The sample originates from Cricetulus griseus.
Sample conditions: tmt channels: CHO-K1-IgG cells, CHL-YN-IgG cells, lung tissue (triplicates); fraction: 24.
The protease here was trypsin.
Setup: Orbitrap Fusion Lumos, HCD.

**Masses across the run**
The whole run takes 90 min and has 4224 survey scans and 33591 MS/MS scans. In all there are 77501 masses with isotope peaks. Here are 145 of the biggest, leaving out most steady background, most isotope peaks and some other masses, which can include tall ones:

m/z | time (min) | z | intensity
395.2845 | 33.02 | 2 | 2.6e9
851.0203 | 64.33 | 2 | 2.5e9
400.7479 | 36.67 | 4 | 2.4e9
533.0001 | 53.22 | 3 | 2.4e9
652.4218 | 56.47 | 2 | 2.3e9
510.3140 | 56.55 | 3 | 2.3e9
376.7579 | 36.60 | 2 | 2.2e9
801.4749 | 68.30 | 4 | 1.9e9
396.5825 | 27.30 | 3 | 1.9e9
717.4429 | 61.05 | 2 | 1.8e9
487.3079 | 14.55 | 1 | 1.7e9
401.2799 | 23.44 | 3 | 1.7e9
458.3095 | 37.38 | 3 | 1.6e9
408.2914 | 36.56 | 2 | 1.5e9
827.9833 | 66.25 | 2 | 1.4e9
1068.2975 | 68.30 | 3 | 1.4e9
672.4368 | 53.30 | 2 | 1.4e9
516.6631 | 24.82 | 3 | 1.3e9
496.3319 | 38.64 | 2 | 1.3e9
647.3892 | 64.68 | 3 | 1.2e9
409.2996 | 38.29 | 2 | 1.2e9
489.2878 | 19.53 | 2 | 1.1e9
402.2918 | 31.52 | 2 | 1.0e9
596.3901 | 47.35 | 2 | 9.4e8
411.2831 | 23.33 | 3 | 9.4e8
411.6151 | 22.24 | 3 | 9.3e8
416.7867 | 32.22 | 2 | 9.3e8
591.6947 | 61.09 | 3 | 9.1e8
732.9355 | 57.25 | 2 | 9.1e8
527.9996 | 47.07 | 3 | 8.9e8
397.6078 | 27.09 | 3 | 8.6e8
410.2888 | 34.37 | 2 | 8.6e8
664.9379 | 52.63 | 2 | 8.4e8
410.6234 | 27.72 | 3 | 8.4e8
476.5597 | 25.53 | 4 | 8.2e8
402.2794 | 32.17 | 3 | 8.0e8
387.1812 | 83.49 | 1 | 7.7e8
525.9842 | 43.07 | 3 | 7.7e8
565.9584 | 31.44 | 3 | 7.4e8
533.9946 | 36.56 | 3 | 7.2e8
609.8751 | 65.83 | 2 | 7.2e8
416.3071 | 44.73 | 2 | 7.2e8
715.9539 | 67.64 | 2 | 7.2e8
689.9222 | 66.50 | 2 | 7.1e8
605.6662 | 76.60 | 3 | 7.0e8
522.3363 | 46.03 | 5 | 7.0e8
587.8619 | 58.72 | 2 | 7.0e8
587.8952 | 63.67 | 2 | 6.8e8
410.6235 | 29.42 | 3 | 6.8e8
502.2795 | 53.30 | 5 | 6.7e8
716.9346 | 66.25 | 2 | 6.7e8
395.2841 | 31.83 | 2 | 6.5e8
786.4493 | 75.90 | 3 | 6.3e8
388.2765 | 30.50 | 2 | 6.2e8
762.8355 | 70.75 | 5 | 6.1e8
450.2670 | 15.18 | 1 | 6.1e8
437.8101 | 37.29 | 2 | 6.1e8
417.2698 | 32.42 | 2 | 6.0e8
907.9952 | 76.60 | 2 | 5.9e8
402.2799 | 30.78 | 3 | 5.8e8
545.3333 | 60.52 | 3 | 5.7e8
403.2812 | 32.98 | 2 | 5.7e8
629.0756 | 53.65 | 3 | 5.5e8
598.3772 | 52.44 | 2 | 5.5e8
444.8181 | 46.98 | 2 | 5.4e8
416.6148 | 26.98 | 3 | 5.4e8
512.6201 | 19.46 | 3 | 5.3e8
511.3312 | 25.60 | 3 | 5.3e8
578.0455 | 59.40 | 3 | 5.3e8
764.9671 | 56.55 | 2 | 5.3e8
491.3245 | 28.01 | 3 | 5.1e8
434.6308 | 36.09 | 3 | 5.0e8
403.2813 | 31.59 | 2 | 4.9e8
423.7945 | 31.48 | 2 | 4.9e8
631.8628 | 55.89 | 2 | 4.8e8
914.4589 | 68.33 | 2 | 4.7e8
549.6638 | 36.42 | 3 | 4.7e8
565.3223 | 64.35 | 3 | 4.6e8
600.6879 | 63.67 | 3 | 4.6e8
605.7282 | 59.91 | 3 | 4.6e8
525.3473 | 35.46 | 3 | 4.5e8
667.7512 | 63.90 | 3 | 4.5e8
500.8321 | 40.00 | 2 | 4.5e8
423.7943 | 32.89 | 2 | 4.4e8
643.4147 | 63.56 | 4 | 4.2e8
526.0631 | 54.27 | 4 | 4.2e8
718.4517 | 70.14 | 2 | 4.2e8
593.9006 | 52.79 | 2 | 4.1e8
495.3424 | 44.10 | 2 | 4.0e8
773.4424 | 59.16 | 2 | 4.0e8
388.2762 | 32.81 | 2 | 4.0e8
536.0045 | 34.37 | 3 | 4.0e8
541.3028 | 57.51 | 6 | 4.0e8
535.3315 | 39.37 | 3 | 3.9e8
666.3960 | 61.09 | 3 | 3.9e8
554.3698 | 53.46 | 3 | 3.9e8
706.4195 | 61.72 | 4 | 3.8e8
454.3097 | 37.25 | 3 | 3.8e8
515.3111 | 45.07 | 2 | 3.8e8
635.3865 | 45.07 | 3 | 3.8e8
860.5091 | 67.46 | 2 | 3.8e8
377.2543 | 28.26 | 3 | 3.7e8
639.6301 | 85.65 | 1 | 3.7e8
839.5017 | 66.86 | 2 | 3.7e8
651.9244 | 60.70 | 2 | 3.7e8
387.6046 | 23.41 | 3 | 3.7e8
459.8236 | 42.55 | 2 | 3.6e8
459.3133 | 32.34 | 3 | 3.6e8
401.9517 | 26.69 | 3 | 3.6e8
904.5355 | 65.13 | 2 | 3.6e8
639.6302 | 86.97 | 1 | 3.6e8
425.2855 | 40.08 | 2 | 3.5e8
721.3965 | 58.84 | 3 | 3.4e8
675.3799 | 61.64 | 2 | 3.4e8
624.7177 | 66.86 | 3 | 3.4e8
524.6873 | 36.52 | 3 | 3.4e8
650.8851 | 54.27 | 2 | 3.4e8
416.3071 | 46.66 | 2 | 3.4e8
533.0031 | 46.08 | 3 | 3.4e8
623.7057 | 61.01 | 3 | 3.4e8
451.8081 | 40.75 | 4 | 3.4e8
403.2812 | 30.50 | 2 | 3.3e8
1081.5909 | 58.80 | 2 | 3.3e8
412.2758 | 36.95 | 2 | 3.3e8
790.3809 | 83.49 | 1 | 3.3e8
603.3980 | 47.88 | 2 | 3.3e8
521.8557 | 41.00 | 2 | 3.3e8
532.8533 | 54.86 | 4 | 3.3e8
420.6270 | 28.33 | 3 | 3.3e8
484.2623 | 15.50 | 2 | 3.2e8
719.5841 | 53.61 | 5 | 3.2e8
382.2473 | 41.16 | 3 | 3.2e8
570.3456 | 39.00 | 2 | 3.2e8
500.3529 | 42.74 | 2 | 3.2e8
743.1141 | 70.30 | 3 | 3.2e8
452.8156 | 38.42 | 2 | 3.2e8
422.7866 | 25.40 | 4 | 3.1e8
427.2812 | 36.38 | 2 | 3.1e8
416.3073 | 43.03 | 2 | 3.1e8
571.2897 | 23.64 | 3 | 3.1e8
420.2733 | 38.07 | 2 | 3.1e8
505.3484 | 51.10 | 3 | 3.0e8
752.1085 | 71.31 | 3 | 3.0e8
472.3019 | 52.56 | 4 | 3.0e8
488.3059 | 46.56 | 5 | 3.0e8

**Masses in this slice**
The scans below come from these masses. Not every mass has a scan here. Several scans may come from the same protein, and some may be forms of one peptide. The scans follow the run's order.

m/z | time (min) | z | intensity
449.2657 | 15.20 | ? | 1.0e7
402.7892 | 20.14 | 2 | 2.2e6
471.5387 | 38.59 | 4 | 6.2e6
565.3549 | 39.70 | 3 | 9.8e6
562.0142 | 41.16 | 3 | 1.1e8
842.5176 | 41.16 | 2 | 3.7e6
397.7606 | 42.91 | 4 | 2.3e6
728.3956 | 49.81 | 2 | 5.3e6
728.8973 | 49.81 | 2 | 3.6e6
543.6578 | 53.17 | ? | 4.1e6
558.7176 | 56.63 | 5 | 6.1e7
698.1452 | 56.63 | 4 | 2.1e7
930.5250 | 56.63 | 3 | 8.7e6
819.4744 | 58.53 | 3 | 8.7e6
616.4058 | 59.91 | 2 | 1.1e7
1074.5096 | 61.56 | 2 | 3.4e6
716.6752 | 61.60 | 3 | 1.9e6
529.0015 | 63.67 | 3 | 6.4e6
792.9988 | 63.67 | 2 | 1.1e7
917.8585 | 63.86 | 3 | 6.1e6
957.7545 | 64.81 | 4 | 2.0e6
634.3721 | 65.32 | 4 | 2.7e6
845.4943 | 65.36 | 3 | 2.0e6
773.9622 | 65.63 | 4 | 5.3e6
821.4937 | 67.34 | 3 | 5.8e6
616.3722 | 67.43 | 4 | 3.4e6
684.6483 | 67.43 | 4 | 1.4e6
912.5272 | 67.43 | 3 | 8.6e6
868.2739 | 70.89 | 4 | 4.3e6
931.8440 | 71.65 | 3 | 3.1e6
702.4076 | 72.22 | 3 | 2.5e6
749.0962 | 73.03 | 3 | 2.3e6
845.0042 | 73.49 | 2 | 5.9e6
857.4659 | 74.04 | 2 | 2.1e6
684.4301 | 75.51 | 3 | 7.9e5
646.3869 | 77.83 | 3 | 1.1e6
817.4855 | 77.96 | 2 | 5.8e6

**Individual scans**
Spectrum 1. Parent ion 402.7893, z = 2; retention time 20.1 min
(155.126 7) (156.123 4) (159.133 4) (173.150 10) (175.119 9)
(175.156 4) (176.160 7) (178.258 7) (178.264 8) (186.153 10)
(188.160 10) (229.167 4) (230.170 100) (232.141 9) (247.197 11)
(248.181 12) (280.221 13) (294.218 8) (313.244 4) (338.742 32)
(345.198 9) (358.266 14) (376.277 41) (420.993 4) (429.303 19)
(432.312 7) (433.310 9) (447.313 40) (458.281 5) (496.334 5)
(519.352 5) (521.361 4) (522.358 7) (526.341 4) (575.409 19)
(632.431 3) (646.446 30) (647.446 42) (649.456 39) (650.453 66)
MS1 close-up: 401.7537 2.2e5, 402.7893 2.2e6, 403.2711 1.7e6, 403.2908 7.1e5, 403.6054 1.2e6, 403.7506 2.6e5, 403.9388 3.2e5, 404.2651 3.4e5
Peptide: unassigned

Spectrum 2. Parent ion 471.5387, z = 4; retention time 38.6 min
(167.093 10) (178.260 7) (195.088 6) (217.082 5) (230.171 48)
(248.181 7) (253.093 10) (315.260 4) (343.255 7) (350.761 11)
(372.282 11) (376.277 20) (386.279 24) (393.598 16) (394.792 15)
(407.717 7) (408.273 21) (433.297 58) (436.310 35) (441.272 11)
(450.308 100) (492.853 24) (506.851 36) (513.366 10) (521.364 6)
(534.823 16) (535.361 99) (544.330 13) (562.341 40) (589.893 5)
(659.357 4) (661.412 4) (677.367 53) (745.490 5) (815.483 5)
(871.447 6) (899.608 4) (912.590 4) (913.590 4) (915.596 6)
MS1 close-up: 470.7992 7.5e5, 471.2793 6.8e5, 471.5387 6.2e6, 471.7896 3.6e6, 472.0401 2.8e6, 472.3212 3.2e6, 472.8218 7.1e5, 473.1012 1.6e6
Peptide: (tmt)-LK(tmt)AQLGHDEGK(tmt)
Confidence in the match: high, 99%
Protein: Histidine--tRNA ligase, cytoplasmic (Hars1, A0A8C2LIL4)
Explained peaks: 167.093 -> GH-CO internal, 195.088 -> GH internal, 230.171 -> cleaved tag, 253.093 -> HD internal, 315.260 -> a1, 343.255 -> b1, 350.761 -> b2^2, 376.277 -> y1, 386.279 -> b3^2, 407.717 -> y5^2, 433.297 -> y2, 441.272 -> b8^3, 450.308 -> b4^2, 506.851 -> b5^2, 535.361 -> b6^2, 544.330 -> y3-H2O, 562.341 -> y3, 659.357 -> y4-H2O, 677.367 -> y4, 871.447 -> y6, 899.608 -> b4

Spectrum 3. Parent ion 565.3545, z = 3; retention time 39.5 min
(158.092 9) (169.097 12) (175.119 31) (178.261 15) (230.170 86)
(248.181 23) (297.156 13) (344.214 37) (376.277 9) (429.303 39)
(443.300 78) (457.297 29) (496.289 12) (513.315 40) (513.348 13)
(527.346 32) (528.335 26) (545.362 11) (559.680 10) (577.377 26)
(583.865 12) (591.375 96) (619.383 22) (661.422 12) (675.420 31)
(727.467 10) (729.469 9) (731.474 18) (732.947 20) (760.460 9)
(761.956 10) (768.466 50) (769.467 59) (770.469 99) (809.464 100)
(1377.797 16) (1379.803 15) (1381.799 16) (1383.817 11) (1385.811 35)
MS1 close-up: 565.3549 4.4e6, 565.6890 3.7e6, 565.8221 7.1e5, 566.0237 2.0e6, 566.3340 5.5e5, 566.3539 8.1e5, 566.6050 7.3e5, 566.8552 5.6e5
Peptide: (tmt)-NIAK(tmt)PAQPALGR
Confidence in the match: high, 99%
Protein: RNA cytidine acetyltransferase (Nat10, G3GYY4)
Explained peaks: 158.092 -> y1-NH3, 169.097 -> PA internal, 175.119 -> y1, 230.170 -> cleaved tag, 297.156 -> PAQ internal, 344.214 -> b1, 429.303 -> a2, 443.300 -> b4^2, 457.297 -> b2, 496.289 -> y5-NH3, 513.315 -> y5, 527.346 -> b6^2, 528.335 -> b3, 559.680 -> precursor-NH3^3, 583.865 -> y9^2, 591.375 -> b7^2, 619.383 -> y10^2, 675.420 -> b9^2, 809.464 -> y8

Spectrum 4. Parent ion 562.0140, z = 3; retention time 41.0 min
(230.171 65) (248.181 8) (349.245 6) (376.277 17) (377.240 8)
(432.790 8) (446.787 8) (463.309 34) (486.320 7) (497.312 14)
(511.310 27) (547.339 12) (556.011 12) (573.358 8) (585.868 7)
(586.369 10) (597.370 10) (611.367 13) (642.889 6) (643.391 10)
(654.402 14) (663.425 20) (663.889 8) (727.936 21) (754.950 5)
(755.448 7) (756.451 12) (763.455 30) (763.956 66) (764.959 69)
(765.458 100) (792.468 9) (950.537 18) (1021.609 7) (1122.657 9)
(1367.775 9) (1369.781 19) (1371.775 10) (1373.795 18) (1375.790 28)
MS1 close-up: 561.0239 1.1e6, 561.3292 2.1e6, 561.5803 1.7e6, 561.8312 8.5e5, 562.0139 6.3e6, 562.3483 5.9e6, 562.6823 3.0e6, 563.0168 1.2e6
Peptide: (tmt)-FK(tmt)GTETVSK(tmt)
Confidence in the match: high, 99%
Protein: peptidylprolyl isomerase (Fkbp3, A0A8C2MYU6)
Explained peaks: 230.171 -> cleaved tag, 349.245 -> a1, 376.277 -> y1, 377.240 -> b1, 446.787 -> b4^2, 463.309 -> y2, 511.310 -> b5^2, 556.011 -> precursor-H2O^3, 611.367 -> b7^2, 654.402 -> y8^2, 663.425 -> y4, 792.468 -> y5, 950.537 -> y7, 1021.609 -> b5, 1122.657 -> b6

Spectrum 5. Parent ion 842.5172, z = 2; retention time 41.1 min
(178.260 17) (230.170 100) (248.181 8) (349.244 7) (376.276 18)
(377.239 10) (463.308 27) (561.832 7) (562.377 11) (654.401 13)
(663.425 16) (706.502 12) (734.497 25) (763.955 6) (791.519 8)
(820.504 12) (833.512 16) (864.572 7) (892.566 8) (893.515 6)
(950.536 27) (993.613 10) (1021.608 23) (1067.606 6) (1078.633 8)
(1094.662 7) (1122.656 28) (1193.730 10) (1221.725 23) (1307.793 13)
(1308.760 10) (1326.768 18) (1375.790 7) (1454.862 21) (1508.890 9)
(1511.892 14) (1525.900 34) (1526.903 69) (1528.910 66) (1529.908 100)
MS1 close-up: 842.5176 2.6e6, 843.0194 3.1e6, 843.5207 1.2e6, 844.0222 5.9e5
The same neutral mass as scan 4, at another charge and at about the same time. Shared peaks include scan 4's b1, b5, b6, y1, y2, y4, y7 and y8^2.
Peptide: (tmt)-FK(tmt)GTETVSK(tmt)
Confidence in the match: high, 99%
Protein: peptidylprolyl isomerase (Fkbp3, A0A8C2MYU6)
Explained peaks: 230.170 -> cleaved tag, 349.244 -> a1, 376.276 -> y1, 377.239 -> b1, 463.308 -> y2, 561.832 -> b6^2, 562.377 -> y3, 654.401 -> y8^2, 663.425 -> y4, 706.502 -> a2, 734.497 -> b2, 791.519 -> b3, 833.512 -> precursor-H2O^2, 864.572 -> a4, 892.566 -> b4, 893.515 -> y6, 950.536 -> y7, 993.613 -> a5, 1021.608 -> b5, 1094.662 -> a6, 1122.656 -> b6, 1193.730 -> a7, 1221.725 -> b7, 1307.793 -> y8, 1308.760 -> b8

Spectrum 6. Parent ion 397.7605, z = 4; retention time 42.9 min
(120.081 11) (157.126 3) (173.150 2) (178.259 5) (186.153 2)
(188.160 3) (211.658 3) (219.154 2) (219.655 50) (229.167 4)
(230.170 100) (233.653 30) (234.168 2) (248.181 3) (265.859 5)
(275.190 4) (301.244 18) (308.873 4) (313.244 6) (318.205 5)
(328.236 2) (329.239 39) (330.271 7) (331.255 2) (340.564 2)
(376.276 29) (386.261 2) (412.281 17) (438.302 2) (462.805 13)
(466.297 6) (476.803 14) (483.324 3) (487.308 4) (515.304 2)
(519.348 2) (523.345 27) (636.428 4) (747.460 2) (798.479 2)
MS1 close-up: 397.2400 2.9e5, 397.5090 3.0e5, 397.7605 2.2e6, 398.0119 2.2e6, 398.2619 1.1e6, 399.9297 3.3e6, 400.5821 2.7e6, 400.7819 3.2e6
Peptide: (tmt)-VHK(tmt)ELFK(tmt)
Confidence in the match: high, 99%
Protein: MKI67 FHA domain-interacting nucleolar phosphoprotein (Nifk, G3H134)
Explained peaks: 120.081 -> imm(F), 230.170 -> cleaved tag, 233.653 -> b2^2, 275.190 -> b3^3, 301.244 -> a1, 318.205 -> b4^3, 329.239 -> b1, 376.276 -> y1, 412.281 -> b3^2, 438.302 -> a2, 466.297 -> b2, 476.803 -> b4^2, 487.308 -> K(tmt)E internal, 523.345 -> y2, 636.428 -> y3, 747.460 -> y4-H2O

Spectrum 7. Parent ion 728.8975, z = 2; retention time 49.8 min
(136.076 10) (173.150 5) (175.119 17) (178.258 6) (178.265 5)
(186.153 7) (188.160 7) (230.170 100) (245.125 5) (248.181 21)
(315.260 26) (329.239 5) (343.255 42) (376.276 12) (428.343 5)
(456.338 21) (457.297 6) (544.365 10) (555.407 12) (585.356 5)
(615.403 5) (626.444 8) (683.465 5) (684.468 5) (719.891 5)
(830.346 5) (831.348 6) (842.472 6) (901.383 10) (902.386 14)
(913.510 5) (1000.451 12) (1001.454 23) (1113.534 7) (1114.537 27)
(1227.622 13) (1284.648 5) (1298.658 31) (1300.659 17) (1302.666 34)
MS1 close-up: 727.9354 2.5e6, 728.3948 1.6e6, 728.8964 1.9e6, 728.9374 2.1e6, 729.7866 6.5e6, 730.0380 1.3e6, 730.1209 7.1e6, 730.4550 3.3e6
Peptide: (tmt)-LIVAGTSC(cam)YSR as its M+1 isotope
Confidence in the match: high, 99%
Protein: Serine hydroxymethyltransferase (A0A8C2MT29)
Explained peaks: 136.076 -> imm(Y), 175.119 -> y1, 230.170 -> cleaved tag, 245.125 -> y2-NH3, 315.260 -> a1, 343.255 -> b1, 428.343 -> a2, 456.338 -> b2, 555.407 -> b3, 626.444 -> b4, 683.465 -> b5, 684.468 -> b5+i, 830.346 -> y7, 831.348 -> y7+i, 901.383 -> y8, 902.386 -> y8+i, 1000.451 -> y9, 1001.454 -> y9+i, 1113.534 -> y10, 1114.537 -> y10+i

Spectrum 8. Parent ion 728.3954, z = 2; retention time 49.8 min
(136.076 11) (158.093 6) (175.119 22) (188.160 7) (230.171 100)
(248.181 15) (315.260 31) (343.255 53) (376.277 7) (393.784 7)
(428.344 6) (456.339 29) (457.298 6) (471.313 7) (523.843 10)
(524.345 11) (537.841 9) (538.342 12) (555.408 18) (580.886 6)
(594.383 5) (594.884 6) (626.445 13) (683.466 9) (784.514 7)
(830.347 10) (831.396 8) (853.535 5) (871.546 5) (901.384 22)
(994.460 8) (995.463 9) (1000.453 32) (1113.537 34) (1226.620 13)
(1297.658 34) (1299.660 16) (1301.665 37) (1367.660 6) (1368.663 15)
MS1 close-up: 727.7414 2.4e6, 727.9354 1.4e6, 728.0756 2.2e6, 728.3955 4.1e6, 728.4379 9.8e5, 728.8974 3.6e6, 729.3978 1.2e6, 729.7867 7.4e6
Peptide: (tmt)-LIVAGTSC(cam)YSR
Confidence in the match: high, 99%
Protein: Serine hydroxymethyltransferase (A0A8C2MT29)
Explained peaks: 136.076 -> imm(Y), 158.093 -> y1-NH3, 175.119 -> y1, 230.171 -> cleaved tag, 315.260 -> a1, 343.255 -> b1, 428.344 -> a2, 456.339 -> b2, 555.408 -> b3, 626.445 -> b4, 683.466 -> b5, 784.514 -> b6, 830.347 -> y7, 853.535 -> b7-H2O, 871.546 -> b7, 901.384 -> y8, 1000.453 -> y9, 1113.537 -> y10

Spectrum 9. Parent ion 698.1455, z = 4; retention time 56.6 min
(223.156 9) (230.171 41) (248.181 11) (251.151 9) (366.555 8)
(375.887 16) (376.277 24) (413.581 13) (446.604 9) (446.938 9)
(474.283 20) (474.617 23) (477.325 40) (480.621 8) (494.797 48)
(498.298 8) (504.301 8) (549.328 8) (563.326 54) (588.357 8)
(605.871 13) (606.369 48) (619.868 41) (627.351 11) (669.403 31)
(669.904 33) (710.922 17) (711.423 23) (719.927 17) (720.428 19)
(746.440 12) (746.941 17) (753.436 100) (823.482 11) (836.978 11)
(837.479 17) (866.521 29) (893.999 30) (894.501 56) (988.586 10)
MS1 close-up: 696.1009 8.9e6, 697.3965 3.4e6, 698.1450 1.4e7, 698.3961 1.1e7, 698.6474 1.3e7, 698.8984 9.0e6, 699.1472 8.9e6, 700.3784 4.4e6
Peptide: (tmt)-TANK(tmt)DHLVTAYNHLFETK(tmt)
Confidence in the match: high, 99%
Protein: peptidylprolyl isomerase (Fkbp3, A0A8C2MYU6)
Explained peaks: 223.156 -> HL-CO internal, 230.171 -> cleaved tag, 251.151 -> HL internal, 375.887 -> b6^3, 376.277 -> y1, 413.581 -> b7^3, 446.604 -> b8^3, 446.938 -> b8^3+i, 477.325 -> y2, 494.797 -> b5^2, 563.326 -> b6^2, 588.357 -> y3-H2O, 606.369 -> y3, 619.868 -> b7^2, 669.403 -> b8^2, 669.904 -> b8^2+i, 710.922 -> b9-H2O^2, 711.423 -> b9-H2O^2+i, 719.927 -> b9^2, 720.428 -> b9^2+i, 746.440 -> b10-H2O^2, 746.941 -> b10-H2O^2+i, 753.436 -> y4, 836.978 -> b11^2, 837.479 -> b11^2+i, 866.521 -> y5, 893.999 -> b12^2, 894.501 -> b12^2+i, 988.586 -> b5

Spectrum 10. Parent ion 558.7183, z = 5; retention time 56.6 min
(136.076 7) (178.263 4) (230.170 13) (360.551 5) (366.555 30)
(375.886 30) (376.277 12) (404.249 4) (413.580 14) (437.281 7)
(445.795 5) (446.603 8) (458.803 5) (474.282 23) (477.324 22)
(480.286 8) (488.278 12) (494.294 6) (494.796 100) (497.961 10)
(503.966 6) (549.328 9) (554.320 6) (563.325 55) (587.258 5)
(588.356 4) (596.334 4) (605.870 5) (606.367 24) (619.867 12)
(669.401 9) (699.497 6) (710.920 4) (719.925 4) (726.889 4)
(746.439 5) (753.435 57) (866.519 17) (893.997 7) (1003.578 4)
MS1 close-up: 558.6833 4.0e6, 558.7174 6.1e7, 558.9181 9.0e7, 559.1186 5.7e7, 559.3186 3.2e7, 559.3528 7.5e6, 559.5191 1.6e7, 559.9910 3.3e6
The same neutral mass as scan 9, in a different charge state and at about the same time. Shared peaks include that scan's b8^3, b9^2, b12^2, y1, y2, y3, y4 and y5.
Peptide: (tmt)-TANK(tmt)DHLVTAYNHLFETK(tmt)
Confidence in the match: high, 99%
Protein: peptidylprolyl isomerase (Fkbp3, A0A8C2MYU6)
Explained peaks: 136.076 -> imm(Y), 230.170 -> cleaved tag, 375.886 -> b6^3, 376.277 -> y1, 413.580 -> b7^3, 437.281 -> b4^2, 446.603 -> b8^3, 477.324 -> y2, 480.286 -> b9^3, 494.796 -> b5^2, 503.966 -> b10^3, 554.320 -> b6-H2O^2, 563.325 -> b6^2, 588.356 -> y3-H2O, 596.334 -> b12^3, 606.367 -> y3, 619.867 -> b7^2, 669.401 -> b8^2, 710.920 -> b9-H2O^2, 719.925 -> b9^2, 726.889 -> y10^2, 746.439 -> b10-H2O^2, 753.435 -> y4, 866.519 -> y5, 893.997 -> b12^2, 1003.578 -> y6

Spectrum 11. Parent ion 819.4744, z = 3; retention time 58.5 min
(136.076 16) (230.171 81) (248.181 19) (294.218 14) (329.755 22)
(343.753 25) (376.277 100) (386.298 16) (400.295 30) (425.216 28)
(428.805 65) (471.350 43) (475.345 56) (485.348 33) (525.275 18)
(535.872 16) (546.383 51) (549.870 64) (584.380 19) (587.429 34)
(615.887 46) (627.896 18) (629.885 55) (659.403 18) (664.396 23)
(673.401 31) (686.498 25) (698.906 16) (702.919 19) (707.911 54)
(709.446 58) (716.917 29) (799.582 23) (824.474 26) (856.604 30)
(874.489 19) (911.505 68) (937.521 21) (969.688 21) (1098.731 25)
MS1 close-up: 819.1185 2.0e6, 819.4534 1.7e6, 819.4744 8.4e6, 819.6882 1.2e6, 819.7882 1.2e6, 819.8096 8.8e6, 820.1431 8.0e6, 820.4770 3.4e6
Peptide: (tmt)-K(tmt)VIGIEC(cam)SSISDYAVK(tmt)
Confidence in the match: high, 99%
Protein: type I protein arginine methyltransferase (Prmt1, A0A8C2MIT8)
Explained peaks: 136.076 -> imm(Y), 230.171 -> cleaved tag, 294.218 -> b1^2, 343.753 -> b2^2, 376.277 -> y1, 400.295 -> b3^2, 428.805 -> b4^2, 475.345 -> y2, 485.348 -> b5^2, 546.383 -> y3, 549.870 -> b6^2, 587.429 -> b1, 629.885 -> b7^2, 664.396 -> b8-H2O^2, 673.401 -> b8^2, 686.498 -> b2, 707.911 -> b9-H2O^2, 709.446 -> y4, 716.917 -> b9^2, 799.582 -> b3, 824.474 -> y5, 856.604 -> b4, 874.489 -> b12^2, 911.505 -> y6, 969.688 -> b5, 1098.731 -> b6

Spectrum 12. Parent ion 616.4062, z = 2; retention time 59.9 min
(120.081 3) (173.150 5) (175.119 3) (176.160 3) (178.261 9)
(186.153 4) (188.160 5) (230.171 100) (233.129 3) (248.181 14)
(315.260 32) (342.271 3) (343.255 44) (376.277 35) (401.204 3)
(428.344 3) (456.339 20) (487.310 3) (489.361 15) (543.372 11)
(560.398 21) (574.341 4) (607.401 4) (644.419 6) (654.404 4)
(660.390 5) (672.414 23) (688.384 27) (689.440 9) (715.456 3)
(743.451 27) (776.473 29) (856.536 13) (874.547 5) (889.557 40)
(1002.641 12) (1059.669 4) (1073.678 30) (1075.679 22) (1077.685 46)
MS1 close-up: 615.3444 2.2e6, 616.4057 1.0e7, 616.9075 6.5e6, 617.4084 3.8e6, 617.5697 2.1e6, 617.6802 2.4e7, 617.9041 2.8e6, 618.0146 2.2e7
Peptide: (tmt)-ILSEALK(tmt)
Confidence in the match: high, 99%
Protein: Serine hydroxymethyltransferase (A0A8C2MT29)
Explained peaks: 230.171 -> cleaved tag, 315.260 -> a1, 343.255 -> b1, 376.277 -> y1, 401.204 -> LSEA internal, 428.344 -> a2, 456.339 -> b2, 489.361 -> y2, 543.372 -> b3, 560.398 -> y3, 607.401 -> precursor-H2O^2, 644.419 -> a4, 654.404 -> b4-H2O, 672.414 -> b4, 689.440 -> y4, 715.456 -> a5, 743.451 -> b5, 776.473 -> y5, 856.536 -> b6, 889.557 -> y6

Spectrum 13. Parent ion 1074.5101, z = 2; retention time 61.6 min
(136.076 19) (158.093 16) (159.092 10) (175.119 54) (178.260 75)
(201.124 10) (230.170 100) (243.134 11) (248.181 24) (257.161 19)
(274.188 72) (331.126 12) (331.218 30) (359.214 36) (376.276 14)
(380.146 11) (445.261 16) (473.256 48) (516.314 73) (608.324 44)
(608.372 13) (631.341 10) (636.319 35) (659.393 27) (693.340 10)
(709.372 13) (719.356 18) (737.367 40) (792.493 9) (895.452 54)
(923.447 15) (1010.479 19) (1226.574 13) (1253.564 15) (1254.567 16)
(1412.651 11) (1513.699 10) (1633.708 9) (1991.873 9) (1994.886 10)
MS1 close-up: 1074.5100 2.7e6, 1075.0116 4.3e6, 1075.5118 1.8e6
Peptide: (tmt)-ENYTWSQDYTDLEVR
Confidence in the match: high, 99%
Protein: NudC domain-containing protein 3 (Nudcd3, G3HMA9)
Explained peaks: 136.076 -> imm(Y), 158.093 -> y1-NH3, 159.092 -> imm(W), 175.119 -> y1, 230.170 -> cleaved tag, 243.134 -> LE internal, 257.161 -> y2-NH3, 274.188 -> y2, 331.126 -> SQD internal, 331.218 -> a1, 359.214 -> b1, 380.146 -> DYT internal, 445.261 -> a2, 473.256 -> b2, 516.314 -> y4, 608.324 -> a3, 631.341 -> y5, 636.319 -> b3, 709.372 -> a4, 719.356 -> b4-H2O, 737.367 -> b4, 895.452 -> y7, 923.447 -> b5, 1010.479 -> b6, 1253.564 -> b8, 1254.567 -> b8+i

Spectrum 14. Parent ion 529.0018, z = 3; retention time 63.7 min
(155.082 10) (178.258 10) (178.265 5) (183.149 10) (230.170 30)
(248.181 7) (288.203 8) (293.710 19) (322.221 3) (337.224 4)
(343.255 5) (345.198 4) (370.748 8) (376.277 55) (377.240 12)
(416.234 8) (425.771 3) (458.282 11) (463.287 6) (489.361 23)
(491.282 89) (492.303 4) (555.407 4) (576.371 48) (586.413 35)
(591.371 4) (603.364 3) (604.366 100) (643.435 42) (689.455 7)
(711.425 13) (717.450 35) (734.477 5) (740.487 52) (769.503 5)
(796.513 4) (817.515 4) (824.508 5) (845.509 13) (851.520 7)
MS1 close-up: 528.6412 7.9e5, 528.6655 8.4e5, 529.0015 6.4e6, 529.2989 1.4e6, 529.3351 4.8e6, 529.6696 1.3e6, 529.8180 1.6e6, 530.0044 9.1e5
Peptide: (tmt)-FNIIQPGPIK(tmt)
Confidence in the match: high, 99%
Protein: 2,4-dienoyl-CoA reductase [(3E)-enoyl-CoA-producing], mitochondrial (Decr1, A0A8C2MHH5)
Explained peaks: 155.082 -> PG internal, 230.170 -> cleaved tag, 293.710 -> y3^2, 322.221 -> y4^2, 370.748 -> y5^2, 376.277 -> y1, 377.240 -> b1, 463.287 -> a2, 489.361 -> y2, 491.282 -> b2, 576.371 -> a3, 586.413 -> y3, 604.366 -> b3, 643.435 -> y4, 689.455 -> a4, 717.450 -> b4, 740.487 -> y5, 817.515 -> a5, 845.509 -> b5, 851.520 -> y6-NH3

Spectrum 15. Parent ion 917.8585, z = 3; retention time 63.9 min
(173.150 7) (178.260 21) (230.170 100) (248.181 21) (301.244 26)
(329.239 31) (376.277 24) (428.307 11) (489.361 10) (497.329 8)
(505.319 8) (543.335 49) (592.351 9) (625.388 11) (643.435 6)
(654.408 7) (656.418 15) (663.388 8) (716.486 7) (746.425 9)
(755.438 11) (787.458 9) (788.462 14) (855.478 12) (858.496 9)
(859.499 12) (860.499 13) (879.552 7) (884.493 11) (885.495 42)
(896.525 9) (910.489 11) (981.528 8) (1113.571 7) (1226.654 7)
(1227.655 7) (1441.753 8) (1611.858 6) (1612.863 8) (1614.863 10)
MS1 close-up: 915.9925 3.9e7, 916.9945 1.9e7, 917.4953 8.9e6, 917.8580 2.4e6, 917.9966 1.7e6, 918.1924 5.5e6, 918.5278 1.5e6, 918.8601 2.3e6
Peptide: (tmt)-M(ox)LAQPLK(tmt)DSDAEVYNIIK(tmt)
Confidence in the match: low, 60%
Next best: something unlisted (low, 40%)
Protein: Serine hydroxymethyltransferase (A0A8C2MT29), if the peptide is right
Explained peaks: 230.170 -> cleaved tag, 376.277 -> y1, 489.361 -> y2, 497.329 -> b3-CH4SO, 625.388 -> b4-CH4SO, 716.486 -> y4, 879.552 -> y5, 896.525 -> precursor-CH4SO^3

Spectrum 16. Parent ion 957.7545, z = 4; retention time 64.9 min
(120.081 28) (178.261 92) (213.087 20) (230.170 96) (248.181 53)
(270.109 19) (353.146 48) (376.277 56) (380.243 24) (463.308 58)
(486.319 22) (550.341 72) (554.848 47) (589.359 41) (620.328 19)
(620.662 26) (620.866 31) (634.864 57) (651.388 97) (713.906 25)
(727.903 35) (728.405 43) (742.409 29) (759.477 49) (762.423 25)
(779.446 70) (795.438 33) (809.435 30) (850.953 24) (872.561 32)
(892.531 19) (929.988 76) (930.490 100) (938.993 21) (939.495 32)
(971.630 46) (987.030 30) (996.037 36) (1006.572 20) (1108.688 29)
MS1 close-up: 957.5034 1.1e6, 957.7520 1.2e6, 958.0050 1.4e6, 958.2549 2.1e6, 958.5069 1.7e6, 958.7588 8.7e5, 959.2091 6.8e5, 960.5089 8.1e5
Peptide: (tmt)-K(tmt)GDIVHC(cam)WYTGTLPDGTVFDTNIQTSSK(tmt)
Confidence in the match: high, 99%
Protein: peptidylprolyl isomerase (Fkbp3, A0A8C2MYU6)
Explained peaks: 120.081 -> imm(F), 213.087 -> PD internal, 230.170 -> cleaved tag, 270.109 -> PDG internal, 376.277 -> y1, 380.243 -> b3^2, 463.308 -> y2, 486.319 -> b5^2, 550.341 -> y3, 554.848 -> b6^2, 634.864 -> b7^2, 651.388 -> y4, 727.903 -> b8^2, 728.405 -> b8^2+i, 759.477 -> b3, 762.423 -> y5-NH3, 779.446 -> y5, 809.435 -> b9^2, 850.953 -> b10-H2O^2, 872.561 -> b4, 892.531 -> y6, 929.988 -> b12-H2O^2, 930.490 -> b12-H2O^2+i, 938.993 -> b12^2, 939.495 -> b12^2+i, 971.630 -> b5, 987.030 -> b13-NH3^2, 1006.572 -> y7, 1108.688 -> b6

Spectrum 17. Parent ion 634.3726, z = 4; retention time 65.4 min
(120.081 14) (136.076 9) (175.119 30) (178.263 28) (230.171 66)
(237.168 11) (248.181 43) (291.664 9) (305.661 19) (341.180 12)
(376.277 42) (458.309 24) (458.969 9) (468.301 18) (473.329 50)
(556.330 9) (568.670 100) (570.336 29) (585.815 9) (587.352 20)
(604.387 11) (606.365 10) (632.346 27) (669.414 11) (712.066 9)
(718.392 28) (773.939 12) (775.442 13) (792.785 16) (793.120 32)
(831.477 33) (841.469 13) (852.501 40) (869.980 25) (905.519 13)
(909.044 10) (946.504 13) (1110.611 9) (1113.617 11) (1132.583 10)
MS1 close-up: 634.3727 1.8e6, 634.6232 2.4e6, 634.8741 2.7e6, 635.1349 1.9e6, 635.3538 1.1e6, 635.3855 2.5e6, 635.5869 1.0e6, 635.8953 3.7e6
Peptide: (tmt)-K(tmt)VTK(tmt)EEWDIMEGLIR
Confidence in the match: high, 99%
Protein: 2,4-dienoyl-CoA reductase [(3E)-enoyl-CoA-producing], mitochondrial (Decr1, A0A8C2MHH5)
Explained peaks: 175.119 -> y1, 230.171 -> cleaved tag, 458.309 -> y4, 468.301 -> b6^3, 568.670 -> b8^3, 587.352 -> y5, 606.365 -> b9^3, 712.066 -> b12^3, 718.392 -> y6, 831.477 -> y7, 852.501 -> b8^2, 909.044 -> b9^2, 946.504 -> y8, 1132.583 -> y9

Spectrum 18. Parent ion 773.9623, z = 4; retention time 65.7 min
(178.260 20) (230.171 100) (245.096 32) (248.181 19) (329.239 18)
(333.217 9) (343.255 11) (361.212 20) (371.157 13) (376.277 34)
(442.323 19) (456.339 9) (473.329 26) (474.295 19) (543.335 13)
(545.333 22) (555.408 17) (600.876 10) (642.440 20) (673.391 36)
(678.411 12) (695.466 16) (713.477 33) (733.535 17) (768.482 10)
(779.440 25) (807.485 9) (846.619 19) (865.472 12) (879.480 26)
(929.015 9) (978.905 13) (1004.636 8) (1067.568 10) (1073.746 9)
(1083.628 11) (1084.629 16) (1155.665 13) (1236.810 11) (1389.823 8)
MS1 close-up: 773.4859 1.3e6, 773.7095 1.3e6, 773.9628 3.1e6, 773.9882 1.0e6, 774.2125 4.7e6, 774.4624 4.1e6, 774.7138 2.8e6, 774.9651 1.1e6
Peptide: (tmt)-MLAQPLK(tmt)DSDAEVYNIIK(tmt)K(tmt)
Confidence in the match: high, 99%
Protein: Serine hydroxymethyltransferase (A0A8C2MT29)
Explained peaks: 230.171 -> cleaved tag, 333.217 -> a1, 361.212 -> b1, 376.277 -> y1, 474.295 -> b2, 545.333 -> b3, 673.391 -> b4, 678.411 -> b8^2, 733.535 -> y2, 768.482 -> y9^2, 779.440 -> b10^2, 807.485 -> y15^3, 846.619 -> y3, 879.480 -> b12^2, 929.015 -> b13^2, 1067.568 -> b15^2, 1073.746 -> y5, 1236.810 -> y6

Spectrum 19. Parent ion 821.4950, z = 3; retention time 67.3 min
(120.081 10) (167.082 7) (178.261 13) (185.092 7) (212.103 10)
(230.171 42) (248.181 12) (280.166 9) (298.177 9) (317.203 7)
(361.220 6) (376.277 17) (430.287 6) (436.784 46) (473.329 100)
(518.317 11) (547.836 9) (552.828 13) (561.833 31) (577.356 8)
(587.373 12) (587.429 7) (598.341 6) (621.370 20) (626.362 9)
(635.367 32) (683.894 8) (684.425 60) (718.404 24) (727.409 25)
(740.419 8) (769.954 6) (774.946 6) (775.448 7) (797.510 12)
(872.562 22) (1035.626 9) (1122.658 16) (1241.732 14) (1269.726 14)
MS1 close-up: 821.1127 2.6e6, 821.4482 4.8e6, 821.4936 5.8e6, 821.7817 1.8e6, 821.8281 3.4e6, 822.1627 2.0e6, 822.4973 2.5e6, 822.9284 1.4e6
Peptide: (tmt)-K(tmt)GIDYSFPSLVLPNPK(tmt)
Confidence in the match: high, 99%
Protein: MKI67 FHA domain-interacting nucleolar phosphoprotein (Nifk, G3H134)
Explained peaks: 120.081 -> imm(F), 167.082 -> PS-H2O internal, 185.092 -> PS internal, 212.103 -> PN internal, 230.171 -> cleaved tag, 280.166 -> PSL-H2O internal, 298.177 -> PSL internal, 376.277 -> y1, 436.784 -> b4^2, 473.329 -> y2, 518.317 -> b5^2, 552.828 -> b6-H2O^2, 561.833 -> b6^2, 587.373 -> y3, 587.429 -> b1, 626.362 -> b7-H2O^2, 635.367 -> b7^2, 683.894 -> b8^2, 684.425 -> y4, 718.404 -> b9-H2O^2, 727.409 -> b9^2, 774.946 -> b10-H2O^2, 775.448 -> b10-H2O^2+i, 797.510 -> y5, 872.562 -> b4, 1035.626 -> b5, 1122.658 -> b6, 1241.732 -> a7, 1269.726 -> b7

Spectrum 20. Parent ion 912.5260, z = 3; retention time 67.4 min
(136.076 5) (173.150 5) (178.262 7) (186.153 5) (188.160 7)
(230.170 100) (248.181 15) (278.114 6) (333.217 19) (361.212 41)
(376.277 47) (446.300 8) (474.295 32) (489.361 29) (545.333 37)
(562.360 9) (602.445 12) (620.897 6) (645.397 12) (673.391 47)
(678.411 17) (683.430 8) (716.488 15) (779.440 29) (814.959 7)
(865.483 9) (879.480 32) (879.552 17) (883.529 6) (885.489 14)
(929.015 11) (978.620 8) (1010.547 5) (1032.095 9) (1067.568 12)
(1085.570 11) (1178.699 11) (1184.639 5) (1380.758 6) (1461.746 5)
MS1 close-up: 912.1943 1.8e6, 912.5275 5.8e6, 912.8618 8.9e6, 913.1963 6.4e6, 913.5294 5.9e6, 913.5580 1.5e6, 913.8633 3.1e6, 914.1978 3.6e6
Compared with scan 18, this peptide measures about 357.26 Da lighter. Shared peaks include scan 18's b3, b4, b8^2, b10^2, b12^2, b13^2, b15^2 and y1. Shifted by that mass: that scan's y3 to 489.361 (y2 here), y5 to 716.488 (y4 here), y6 to 879.552 (y5 here).
Peptide: (tmt)-MLAQPLK(tmt)DSDAEVYNIIK(tmt)
Confidence in the match: high, 99%
Protein: Serine hydroxymethyltransferase (A0A8C2MT29)
Explained peaks: 136.076 -> imm(Y), 230.170 -> cleaved tag, 278.114 -> YN internal, 333.217 -> a1, 361.212 -> b1, 376.277 -> y1, 446.300 -> a2, 474.295 -> b2, 489.361 -> y2, 545.333 -> b3, 602.445 -> y3, 620.897 -> b7^2, 645.397 -> a4, 673.391 -> b4, 678.411 -> b8^2, 683.430 -> PLK(tmt)D internal, 716.488 -> y4, 779.440 -> b10^2, 814.959 -> b11^2, 879.480 -> b12^2, 879.552 -> y5, 883.529 -> b6, 885.489 -> PLK(tmt)DSD internal, 929.015 -> b13^2, 978.620 -> y6, 1010.547 -> b14^2, 1032.095 -> y14^2, 1067.568 -> b15^2, 1178.699 -> y8, 1380.758 -> y10

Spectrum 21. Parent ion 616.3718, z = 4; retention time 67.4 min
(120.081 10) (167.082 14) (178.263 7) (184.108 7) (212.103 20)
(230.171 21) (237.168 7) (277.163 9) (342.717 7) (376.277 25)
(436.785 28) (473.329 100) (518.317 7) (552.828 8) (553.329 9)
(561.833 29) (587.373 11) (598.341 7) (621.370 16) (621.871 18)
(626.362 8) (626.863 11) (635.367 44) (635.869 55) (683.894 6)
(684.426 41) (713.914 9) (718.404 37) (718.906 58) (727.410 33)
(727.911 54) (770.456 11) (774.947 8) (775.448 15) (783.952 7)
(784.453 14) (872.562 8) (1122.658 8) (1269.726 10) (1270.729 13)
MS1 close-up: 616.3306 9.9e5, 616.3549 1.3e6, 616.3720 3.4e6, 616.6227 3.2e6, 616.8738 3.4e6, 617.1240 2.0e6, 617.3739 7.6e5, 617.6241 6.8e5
The same neutral mass as scan 19, at another charge and at about the same time. The peaks in common include scan 19's b7, b7^2, b8^2, b9^2, y1, y2, y3 and y4.
Peptide: (tmt)-K(tmt)GIDYSFPSLVLPNPK(tmt)
Confidence in the match: high, 99%
Protein: MKI67 FHA domain-interacting nucleolar phosphoprotein (Nifk, G3H134)
Explained peaks: 120.081 -> imm(F), 184.108 -> PN-CO internal, 212.103 -> PN internal, 230.171 -> cleaved tag, 237.168 -> y2^2, 342.717 -> y4^2, 376.277 -> y1, 436.785 -> b4^2, 473.329 -> y2, 518.317 -> b5^2, 552.828 -> b6-H2O^2, 553.329 -> b6-H2O^2+i, 561.833 -> b6^2, 587.373 -> y3, 626.362 -> b7-H2O^2, 626.863 -> b7-H2O^2+i, 635.367 -> b7^2, 635.869 -> b7^2+i, 683.894 -> b8^2, 684.426 -> y4, 718.404 -> b9-H2O^2, 718.906 -> b9-H2O^2+i, 727.410 -> b9^2, 727.911 -> b9^2+i, 774.947 -> b10-H2O^2, 775.448 -> b10-H2O^2+i, 783.952 -> b10^2, 872.562 -> b4, 1122.658 -> b6, 1269.726 -> b7, 1270.729 -> b7+i

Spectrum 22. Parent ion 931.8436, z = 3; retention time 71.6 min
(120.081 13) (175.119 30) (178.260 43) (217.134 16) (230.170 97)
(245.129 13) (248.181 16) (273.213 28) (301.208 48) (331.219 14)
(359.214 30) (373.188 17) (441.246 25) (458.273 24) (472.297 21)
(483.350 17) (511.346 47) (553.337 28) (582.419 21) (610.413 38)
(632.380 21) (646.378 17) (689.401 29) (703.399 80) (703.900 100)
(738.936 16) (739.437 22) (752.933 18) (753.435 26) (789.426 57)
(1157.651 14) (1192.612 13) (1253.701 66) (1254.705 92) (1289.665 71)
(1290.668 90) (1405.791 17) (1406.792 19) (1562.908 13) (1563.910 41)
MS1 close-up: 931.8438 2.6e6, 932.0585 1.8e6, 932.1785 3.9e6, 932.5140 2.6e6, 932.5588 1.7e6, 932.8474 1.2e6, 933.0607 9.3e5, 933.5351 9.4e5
Peptide: (tmt)-ELFK(tmt)EWNVPFQQPSFPSVR
Confidence in the match: high, 99%
Protein: MKI67 FHA domain-interacting nucleolar phosphoprotein (Nifk, G3H134)
Explained peaks: 120.081 -> imm(F), 175.119 -> y1, 230.170 -> cleaved tag, 331.219 -> a1, 359.214 -> b1, 373.188 -> PFQ internal, 441.246 -> y4-NH3, 458.273 -> y4, 472.297 -> b2, 553.337 -> b5^2, 646.378 -> b6^2, 703.399 -> b7^2, 703.900 -> b7^2+i, 752.933 -> b8^2, 753.435 -> b8^2+i, 789.426 -> y7, 1192.612 -> y10, 1289.665 -> y11, 1290.668 -> y11+i, 1405.791 -> b7, 1406.792 -> b7+i

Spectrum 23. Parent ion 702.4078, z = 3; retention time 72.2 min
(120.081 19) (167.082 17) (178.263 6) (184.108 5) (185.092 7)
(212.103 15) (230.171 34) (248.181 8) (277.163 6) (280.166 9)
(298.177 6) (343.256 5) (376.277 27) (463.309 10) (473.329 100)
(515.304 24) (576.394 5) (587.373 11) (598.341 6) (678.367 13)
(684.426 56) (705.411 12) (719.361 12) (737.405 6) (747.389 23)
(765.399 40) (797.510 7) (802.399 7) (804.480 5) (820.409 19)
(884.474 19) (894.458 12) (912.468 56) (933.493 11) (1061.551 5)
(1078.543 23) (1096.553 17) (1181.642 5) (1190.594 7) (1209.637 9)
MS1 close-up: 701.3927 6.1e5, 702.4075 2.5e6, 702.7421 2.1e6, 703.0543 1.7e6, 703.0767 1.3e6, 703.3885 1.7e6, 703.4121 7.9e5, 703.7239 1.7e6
Relative to scan 21, the neutral mass is about 357.26 Da lighter. Shared peaks include that scan's y1, y2, y3 and y4. Shifted by that mass: that scan's b4 to 515.304 (b3 here), b6 to 765.399 (b5 here), b7 to 912.468 (b6 here).
Peptide: (tmt)-GIDYSFPSLVLPNPK(tmt)
Confidence in the match: high, 99%
Protein: MKI67 FHA domain-interacting nucleolar phosphoprotein (Nifk, G3H134)
Explained peaks: 120.081 -> imm(F), 167.082 -> PS-H2O internal, 184.108 -> PN-CO internal, 185.092 -> PS internal, 212.103 -> PN internal, 230.171 -> cleaved tag, 280.166 -> PSL-H2O internal, 298.177 -> PSL internal, 376.277 -> y1, 473.329 -> y2, 515.304 -> b3, 587.373 -> y3, 678.367 -> b4, 684.426 -> y4, 737.405 -> a5, 747.389 -> b5-H2O, 765.399 -> b5, 797.510 -> y5, 884.474 -> a6, 894.458 -> b6-H2O, 912.468 -> b6, 1078.543 -> b8-H2O, 1096.553 -> b8, 1181.642 -> a9, 1209.637 -> b9

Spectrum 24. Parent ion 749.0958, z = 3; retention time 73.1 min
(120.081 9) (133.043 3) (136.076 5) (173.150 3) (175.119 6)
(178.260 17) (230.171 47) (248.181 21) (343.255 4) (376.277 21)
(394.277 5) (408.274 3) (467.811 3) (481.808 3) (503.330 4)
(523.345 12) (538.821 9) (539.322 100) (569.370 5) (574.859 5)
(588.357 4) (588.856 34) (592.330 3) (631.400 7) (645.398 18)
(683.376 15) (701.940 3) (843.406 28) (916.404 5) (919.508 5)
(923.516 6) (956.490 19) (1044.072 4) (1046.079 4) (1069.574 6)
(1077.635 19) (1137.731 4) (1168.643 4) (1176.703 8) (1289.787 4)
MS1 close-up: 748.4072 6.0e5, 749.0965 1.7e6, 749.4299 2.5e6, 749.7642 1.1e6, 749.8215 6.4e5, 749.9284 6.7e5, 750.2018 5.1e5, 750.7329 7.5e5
Peptide: (tmt)-EK(tmt)VFDVIIC(cam)C(cam)FK(tmt)
Confidence in the match: high, 99%
Protein: Histidine--tRNA ligase, cytoplasmic (Hars1, A0A8C2LIL4)
Explained peaks: 120.081 -> imm(F), 133.043 -> imm(C(cam)), 230.171 -> cleaved tag, 376.277 -> y1, 408.274 -> b3^2, 481.808 -> b4^2, 523.345 -> y2, 539.322 -> b5^2, 588.856 -> b6^2, 645.398 -> b7^2, 683.376 -> y3, 701.940 -> b8^2, 843.406 -> y4, 956.490 -> y5, 1069.574 -> y6, 1077.635 -> b5, 1168.643 -> y7, 1176.703 -> b6, 1289.787 -> b7

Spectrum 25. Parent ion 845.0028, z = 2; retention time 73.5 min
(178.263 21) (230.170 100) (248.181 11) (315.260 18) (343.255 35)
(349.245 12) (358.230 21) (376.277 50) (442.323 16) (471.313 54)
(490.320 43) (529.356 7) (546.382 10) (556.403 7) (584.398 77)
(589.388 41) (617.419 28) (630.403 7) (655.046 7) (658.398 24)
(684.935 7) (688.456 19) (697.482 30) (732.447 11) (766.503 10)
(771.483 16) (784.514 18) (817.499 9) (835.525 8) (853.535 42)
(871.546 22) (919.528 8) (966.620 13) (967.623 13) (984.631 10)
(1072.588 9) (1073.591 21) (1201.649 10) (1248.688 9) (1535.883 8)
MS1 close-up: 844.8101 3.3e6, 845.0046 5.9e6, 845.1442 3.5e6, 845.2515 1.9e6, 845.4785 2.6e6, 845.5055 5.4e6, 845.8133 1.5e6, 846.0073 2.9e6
Peptide: (tmt)-LVSELWDAGIK(tmt)
Confidence in the match: high, 99%
Protein: Histidine--tRNA ligase, cytoplasmic (Hars1, A0A8C2LIL4)
Explained peaks: 230.170 -> cleaved tag, 315.260 -> a1, 343.255 -> b1, 376.277 -> y1, 442.323 -> b2, 529.356 -> b3, 546.382 -> y3, 617.419 -> y4, 630.403 -> a4, 658.398 -> b4, 732.447 -> y5, 771.483 -> b5, 1072.588 -> b7
Another precursor seems to contribute: (tmt)-GAIILSSLLQSC(cam)DQEVVNK(tmt)/3 at m/z 844.81, with 358.230 -> b2, 471.313 -> b3, 490.320 -> y2, 584.398 -> b4, 589.388 -> y3, 688.456 -> y4, 697.482 -> b5, 784.514 -> b6, 817.499 -> y5, 871.546 -> b7, 984.631 -> b8

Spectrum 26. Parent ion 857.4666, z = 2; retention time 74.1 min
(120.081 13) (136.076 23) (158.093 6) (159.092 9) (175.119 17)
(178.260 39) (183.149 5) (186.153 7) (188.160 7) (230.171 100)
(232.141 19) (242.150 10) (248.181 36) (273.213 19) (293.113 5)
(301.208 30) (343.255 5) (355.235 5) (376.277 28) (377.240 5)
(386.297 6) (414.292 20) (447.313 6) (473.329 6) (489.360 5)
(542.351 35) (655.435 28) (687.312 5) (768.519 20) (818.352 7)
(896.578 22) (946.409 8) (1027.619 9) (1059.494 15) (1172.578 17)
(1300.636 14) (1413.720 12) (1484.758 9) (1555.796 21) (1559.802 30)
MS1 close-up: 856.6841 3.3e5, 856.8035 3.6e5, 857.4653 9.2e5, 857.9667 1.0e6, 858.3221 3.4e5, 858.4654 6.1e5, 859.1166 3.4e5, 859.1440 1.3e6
Peptide: (tmt)-ALQLLQMYYEGR
Confidence in the match: high, 99%
Protein: RNA cytidine acetyltransferase (Nat10, G3GYY4)
Explained peaks: 136.076 -> imm(Y), 158.093 -> y1-NH3, 175.119 -> y1, 230.171 -> cleaved tag, 232.141 -> y2, 242.150 -> LQ internal, 273.213 -> a1, 293.113 -> YE internal, 301.208 -> b1, 355.235 -> LQL internal, 386.297 -> a2, 414.292 -> b2, 542.351 -> b3, 655.435 -> b4, 687.312 -> y5, 768.519 -> b5, 818.352 -> y6, 896.578 -> b6, 946.409 -> y7, 1027.619 -> b7, 1059.494 -> y8, 1172.578 -> y9, 1300.636 -> y10, 1413.720 -> y11

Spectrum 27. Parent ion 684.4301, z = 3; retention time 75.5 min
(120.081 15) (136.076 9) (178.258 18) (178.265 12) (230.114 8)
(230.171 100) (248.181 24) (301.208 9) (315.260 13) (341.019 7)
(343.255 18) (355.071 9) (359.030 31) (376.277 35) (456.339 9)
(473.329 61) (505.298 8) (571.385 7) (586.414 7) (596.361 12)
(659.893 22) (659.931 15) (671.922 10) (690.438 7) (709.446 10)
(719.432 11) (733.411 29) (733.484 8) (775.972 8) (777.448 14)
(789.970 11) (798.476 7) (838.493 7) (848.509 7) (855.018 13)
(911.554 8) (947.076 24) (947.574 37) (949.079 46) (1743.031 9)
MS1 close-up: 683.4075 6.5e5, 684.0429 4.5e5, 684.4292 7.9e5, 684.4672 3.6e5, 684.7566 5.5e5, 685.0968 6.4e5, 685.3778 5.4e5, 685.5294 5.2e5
Relative to scan 12, this peptide measures about 819.47 Da heavier. Recurring here: that scan's b1, b2 and y1.
Peptide: (tmt)-ILSEALK(tmt)ELGYK(tmt)
Confidence in the match: high, 99%
Protein: Serine hydroxymethyltransferase (A0A8C2MT29)
Explained peaks: 136.076 -> imm(Y), 230.171 -> cleaved tag, 315.260 -> a1, 343.255 -> b1, 376.277 -> y1, 456.339 -> b2, 596.361 -> y3, 671.922 -> b8^2, 690.438 -> y8^2, 709.446 -> y4, 798.476 -> y10^2, 838.493 -> y5, 855.018 -> y11^2
Another precursor seems to contribute: (tmt)-AGFLDLK(tmt)DFLPK(tmt)/3 at m/z 684.42, with 473.329 -> y2, 505.298 -> b3, 586.414 -> y3, 733.411 -> b5, 733.484 -> y4, 848.509 -> y5

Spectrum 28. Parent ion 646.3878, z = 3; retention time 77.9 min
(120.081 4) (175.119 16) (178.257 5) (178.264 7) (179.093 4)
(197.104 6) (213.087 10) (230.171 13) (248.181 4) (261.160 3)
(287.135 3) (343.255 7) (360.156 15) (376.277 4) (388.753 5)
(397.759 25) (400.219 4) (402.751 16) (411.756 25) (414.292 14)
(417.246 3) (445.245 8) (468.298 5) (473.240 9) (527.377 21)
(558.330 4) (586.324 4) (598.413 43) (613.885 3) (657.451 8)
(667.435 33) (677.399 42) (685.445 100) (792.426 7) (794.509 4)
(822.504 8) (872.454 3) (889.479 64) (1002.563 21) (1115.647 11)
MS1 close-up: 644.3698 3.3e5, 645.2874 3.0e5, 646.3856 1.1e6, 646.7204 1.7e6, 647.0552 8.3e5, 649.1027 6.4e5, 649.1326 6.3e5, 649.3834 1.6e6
Peptide: (tmt)-LALASHLLPDFLLER
Confidence in the match: high, 99%
Protein: Interferon-related developmental regulator 2 (Ifrd2, A0A8C2LXX2)
Explained peaks: 120.081 -> imm(F), 175.119 -> y1, 213.087 -> PD internal, 230.171 -> cleaved tag, 261.160 -> FL internal, 287.135 -> y2-NH3, 343.255 -> b1, 360.156 -> PDF internal, 400.219 -> y3-NH3, 402.751 -> b6-H2O^2, 411.756 -> b6^2, 414.292 -> b2, 417.246 -> y3, 445.245 -> y7^2, 468.298 -> b7^2, 473.240 -> LPDF internal, 527.377 -> b3, 558.330 -> y9^2, 586.324 -> PDFLL internal, 598.413 -> b4, 657.451 -> a5, 667.435 -> b5-H2O, 677.399 -> y5, 685.445 -> b5, 792.426 -> y6, 794.509 -> a6, 822.504 -> b6, 872.454 -> y7-NH3, 889.479 -> y7, 1002.563 -> y8, 1115.647 -> y9

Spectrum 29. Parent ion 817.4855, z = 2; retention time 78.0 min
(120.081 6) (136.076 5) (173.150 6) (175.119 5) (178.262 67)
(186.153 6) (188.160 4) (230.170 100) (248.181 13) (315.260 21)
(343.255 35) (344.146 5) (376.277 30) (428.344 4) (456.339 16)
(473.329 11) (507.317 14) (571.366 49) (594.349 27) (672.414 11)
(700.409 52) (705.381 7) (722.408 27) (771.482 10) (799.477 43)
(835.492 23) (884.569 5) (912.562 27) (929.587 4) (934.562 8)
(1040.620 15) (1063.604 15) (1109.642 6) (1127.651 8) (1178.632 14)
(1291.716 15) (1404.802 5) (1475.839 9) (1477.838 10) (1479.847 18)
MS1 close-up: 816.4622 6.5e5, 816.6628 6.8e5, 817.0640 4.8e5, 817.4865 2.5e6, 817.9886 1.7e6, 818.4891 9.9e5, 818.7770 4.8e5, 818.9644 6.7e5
Peptide: (tmt)-LLDEVIQSMK(tmt)
Confidence in the match: high, 99%
Protein: Exosome complex component RRP43 (Exosc8, A0A9J7F922)
Explained peaks: 230.170 -> cleaved tag, 315.260 -> a1, 343.255 -> b1, 344.146 -> DEV internal, 376.277 -> y1, 428.344 -> a2, 456.339 -> b2, 507.317 -> y2, 571.366 -> b3, 594.349 -> y3, 672.414 -> a4, 700.409 -> b4, 705.381 -> y4-NH3, 722.408 -> y4, 771.482 -> a5, 799.477 -> b5, 835.492 -> y5, 884.569 -> a6, 912.562 -> b6, 934.562 -> y6, 1040.620 -> b7, 1063.604 -> y7, 1109.642 -> b8-H2O, 1127.651 -> b8, 1178.632 -> y8, 1291.716 -> y9

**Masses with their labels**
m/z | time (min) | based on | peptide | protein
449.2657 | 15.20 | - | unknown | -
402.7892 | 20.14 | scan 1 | unknown | -
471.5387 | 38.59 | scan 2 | (tmt)-LK(tmt)AQLGHDEGK(tmt) | Hars1
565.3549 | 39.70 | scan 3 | (tmt)-NIAK(tmt)PAQPALGR | Nat10
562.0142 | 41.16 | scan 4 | (tmt)-FK(tmt)GTETVSK(tmt) | Fkbp3
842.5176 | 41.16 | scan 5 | (tmt)-FK(tmt)GTETVSK(tmt) | Fkbp3
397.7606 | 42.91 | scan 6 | (tmt)-VHK(tmt)ELFK(tmt) | Nifk
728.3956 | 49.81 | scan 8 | (tmt)-LIVAGTSC(cam)YSR | Serine hydroxymethyltransferase (A0A8C2MT29)
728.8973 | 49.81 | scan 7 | (tmt)-LIVAGTSC(cam)YSR as its M+1 isotope | Serine hydroxymethyltransferase (A0A8C2MT29)
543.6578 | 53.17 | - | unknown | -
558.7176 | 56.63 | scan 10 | (tmt)-TANK(tmt)DHLVTAYNHLFETK(tmt) | Fkbp3
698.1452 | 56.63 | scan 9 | (tmt)-TANK(tmt)DHLVTAYNHLFETK(tmt) | Fkbp3
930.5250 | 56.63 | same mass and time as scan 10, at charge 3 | (tmt)-TANK(tmt)DHLVTAYNHLFETK(tmt) | Fkbp3
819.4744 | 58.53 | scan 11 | (tmt)-K(tmt)VIGIEC(cam)SSISDYAVK(tmt) | Prmt1
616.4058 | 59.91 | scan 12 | (tmt)-ILSEALK(tmt) | Serine hydroxymethyltransferase (A0A8C2MT29)
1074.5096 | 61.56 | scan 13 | (tmt)-ENYTWSQDYTDLEVR | Nudcd3
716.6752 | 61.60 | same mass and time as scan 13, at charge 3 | (tmt)-ENYTWSQDYTDLEVR | Nudcd3
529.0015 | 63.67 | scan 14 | (tmt)-FNIIQPGPIK(tmt) | Decr1
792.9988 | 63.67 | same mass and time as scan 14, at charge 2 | (tmt)-FNIIQPGPIK(tmt) | Decr1
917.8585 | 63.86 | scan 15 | (tmt)-M(ox)LAQPLK(tmt)DSDAEVYNIIK(tmt) (uncertain) | Serine hydroxymethyltransferase (A0A8C2MT29), if the peptide is right
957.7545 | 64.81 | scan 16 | (tmt)-K(tmt)GDIVHC(cam)WYTGTLPDGTVFDTNIQTSSK(tmt) | Fkbp3
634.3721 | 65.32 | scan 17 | (tmt)-K(tmt)VTK(tmt)EEWDIMEGLIR | Decr1
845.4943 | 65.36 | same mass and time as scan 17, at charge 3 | (tmt)-K(tmt)VTK(tmt)EEWDIMEGLIR | Decr1
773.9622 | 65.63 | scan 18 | (tmt)-MLAQPLK(tmt)DSDAEVYNIIK(tmt)K(tmt) | Serine hydroxymethyltransferase (A0A8C2MT29)
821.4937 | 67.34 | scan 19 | (tmt)-K(tmt)GIDYSFPSLVLPNPK(tmt) | Nifk
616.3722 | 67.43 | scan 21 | (tmt)-K(tmt)GIDYSFPSLVLPNPK(tmt) | Nifk
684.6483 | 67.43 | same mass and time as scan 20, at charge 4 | (tmt)-MLAQPLK(tmt)DSDAEVYNIIK(tmt) | Serine hydroxymethyltransferase (A0A8C2MT29)
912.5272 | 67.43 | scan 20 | (tmt)-MLAQPLK(tmt)DSDAEVYNIIK(tmt) | Serine hydroxymethyltransferase (A0A8C2MT29)
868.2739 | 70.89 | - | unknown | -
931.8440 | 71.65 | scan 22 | (tmt)-ELFK(tmt)EWNVPFQQPSFPSVR | Nifk
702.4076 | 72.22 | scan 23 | (tmt)-GIDYSFPSLVLPNPK(tmt) | Nifk
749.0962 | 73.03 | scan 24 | (tmt)-EK(tmt)VFDVIIC(cam)C(cam)FK(tmt) | Hars1
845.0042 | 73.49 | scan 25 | (tmt)-LVSELWDAGIK(tmt) | Hars1
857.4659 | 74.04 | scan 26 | (tmt)-ALQLLQMYYEGR | Nat10
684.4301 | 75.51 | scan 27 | (tmt)-ILSEALK(tmt)ELGYK(tmt) | Serine hydroxymethyltransferase (A0A8C2MT29)
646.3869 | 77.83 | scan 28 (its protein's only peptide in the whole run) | (tmt)-LALASHLLPDFLLER | Ifrd2 (rests on one peptide)
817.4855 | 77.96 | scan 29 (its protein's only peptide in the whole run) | (tmt)-LLDEVIQSMK(tmt) | Exosc8 (rests on one peptide)

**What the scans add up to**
- Scans 2, 24 and 25: 3 peptides of Histidine--tRNA ligase, cytoplasmic (Hars1, A0A8C2LIL4). These scans cover residues 41-51, 74-85 and 427-437 of its 509 residues.
- Scans 3 and 26: 2 peptides of RNA cytidine acetyltransferase (Nat10, G3GYY4). These scans cover residues 644-655 and 799-810 of its 1025 residues.
- Scans 4, 5, 9, 10 and 16: 3 peptides of peptidylprolyl isomerase (Fkbp3, A0A8C2MYU6). These scans cover residues 53-70, 72-80 and 127-154 of its 224 residues.
- Scans 6, 19, 21, 22 and 23: 4 peptides of MKI67 FHA domain-interacting nucleolar phosphoprotein (Nifk, G3H134). These scans cover residues 126-147 and 179-194 of its 321 residues.
- Scans 7, 8, 12, 18, 20 and 27: 5 peptides of Serine hydroxymethyltransferase (A0A8C2MT29). These scans cover residues 16-34, 192-202 and 332-343 of its 479 residues. Scan 15 may belong here too.
- Scans 14 and 17: 2 peptides of 2,4-dienoyl-CoA reductase [(3E)-enoyl-CoA-producing], mitochondrial (Decr1, A0A8C2MHH5). These scans cover residues 235-244 and 316-330 of its 335 residues.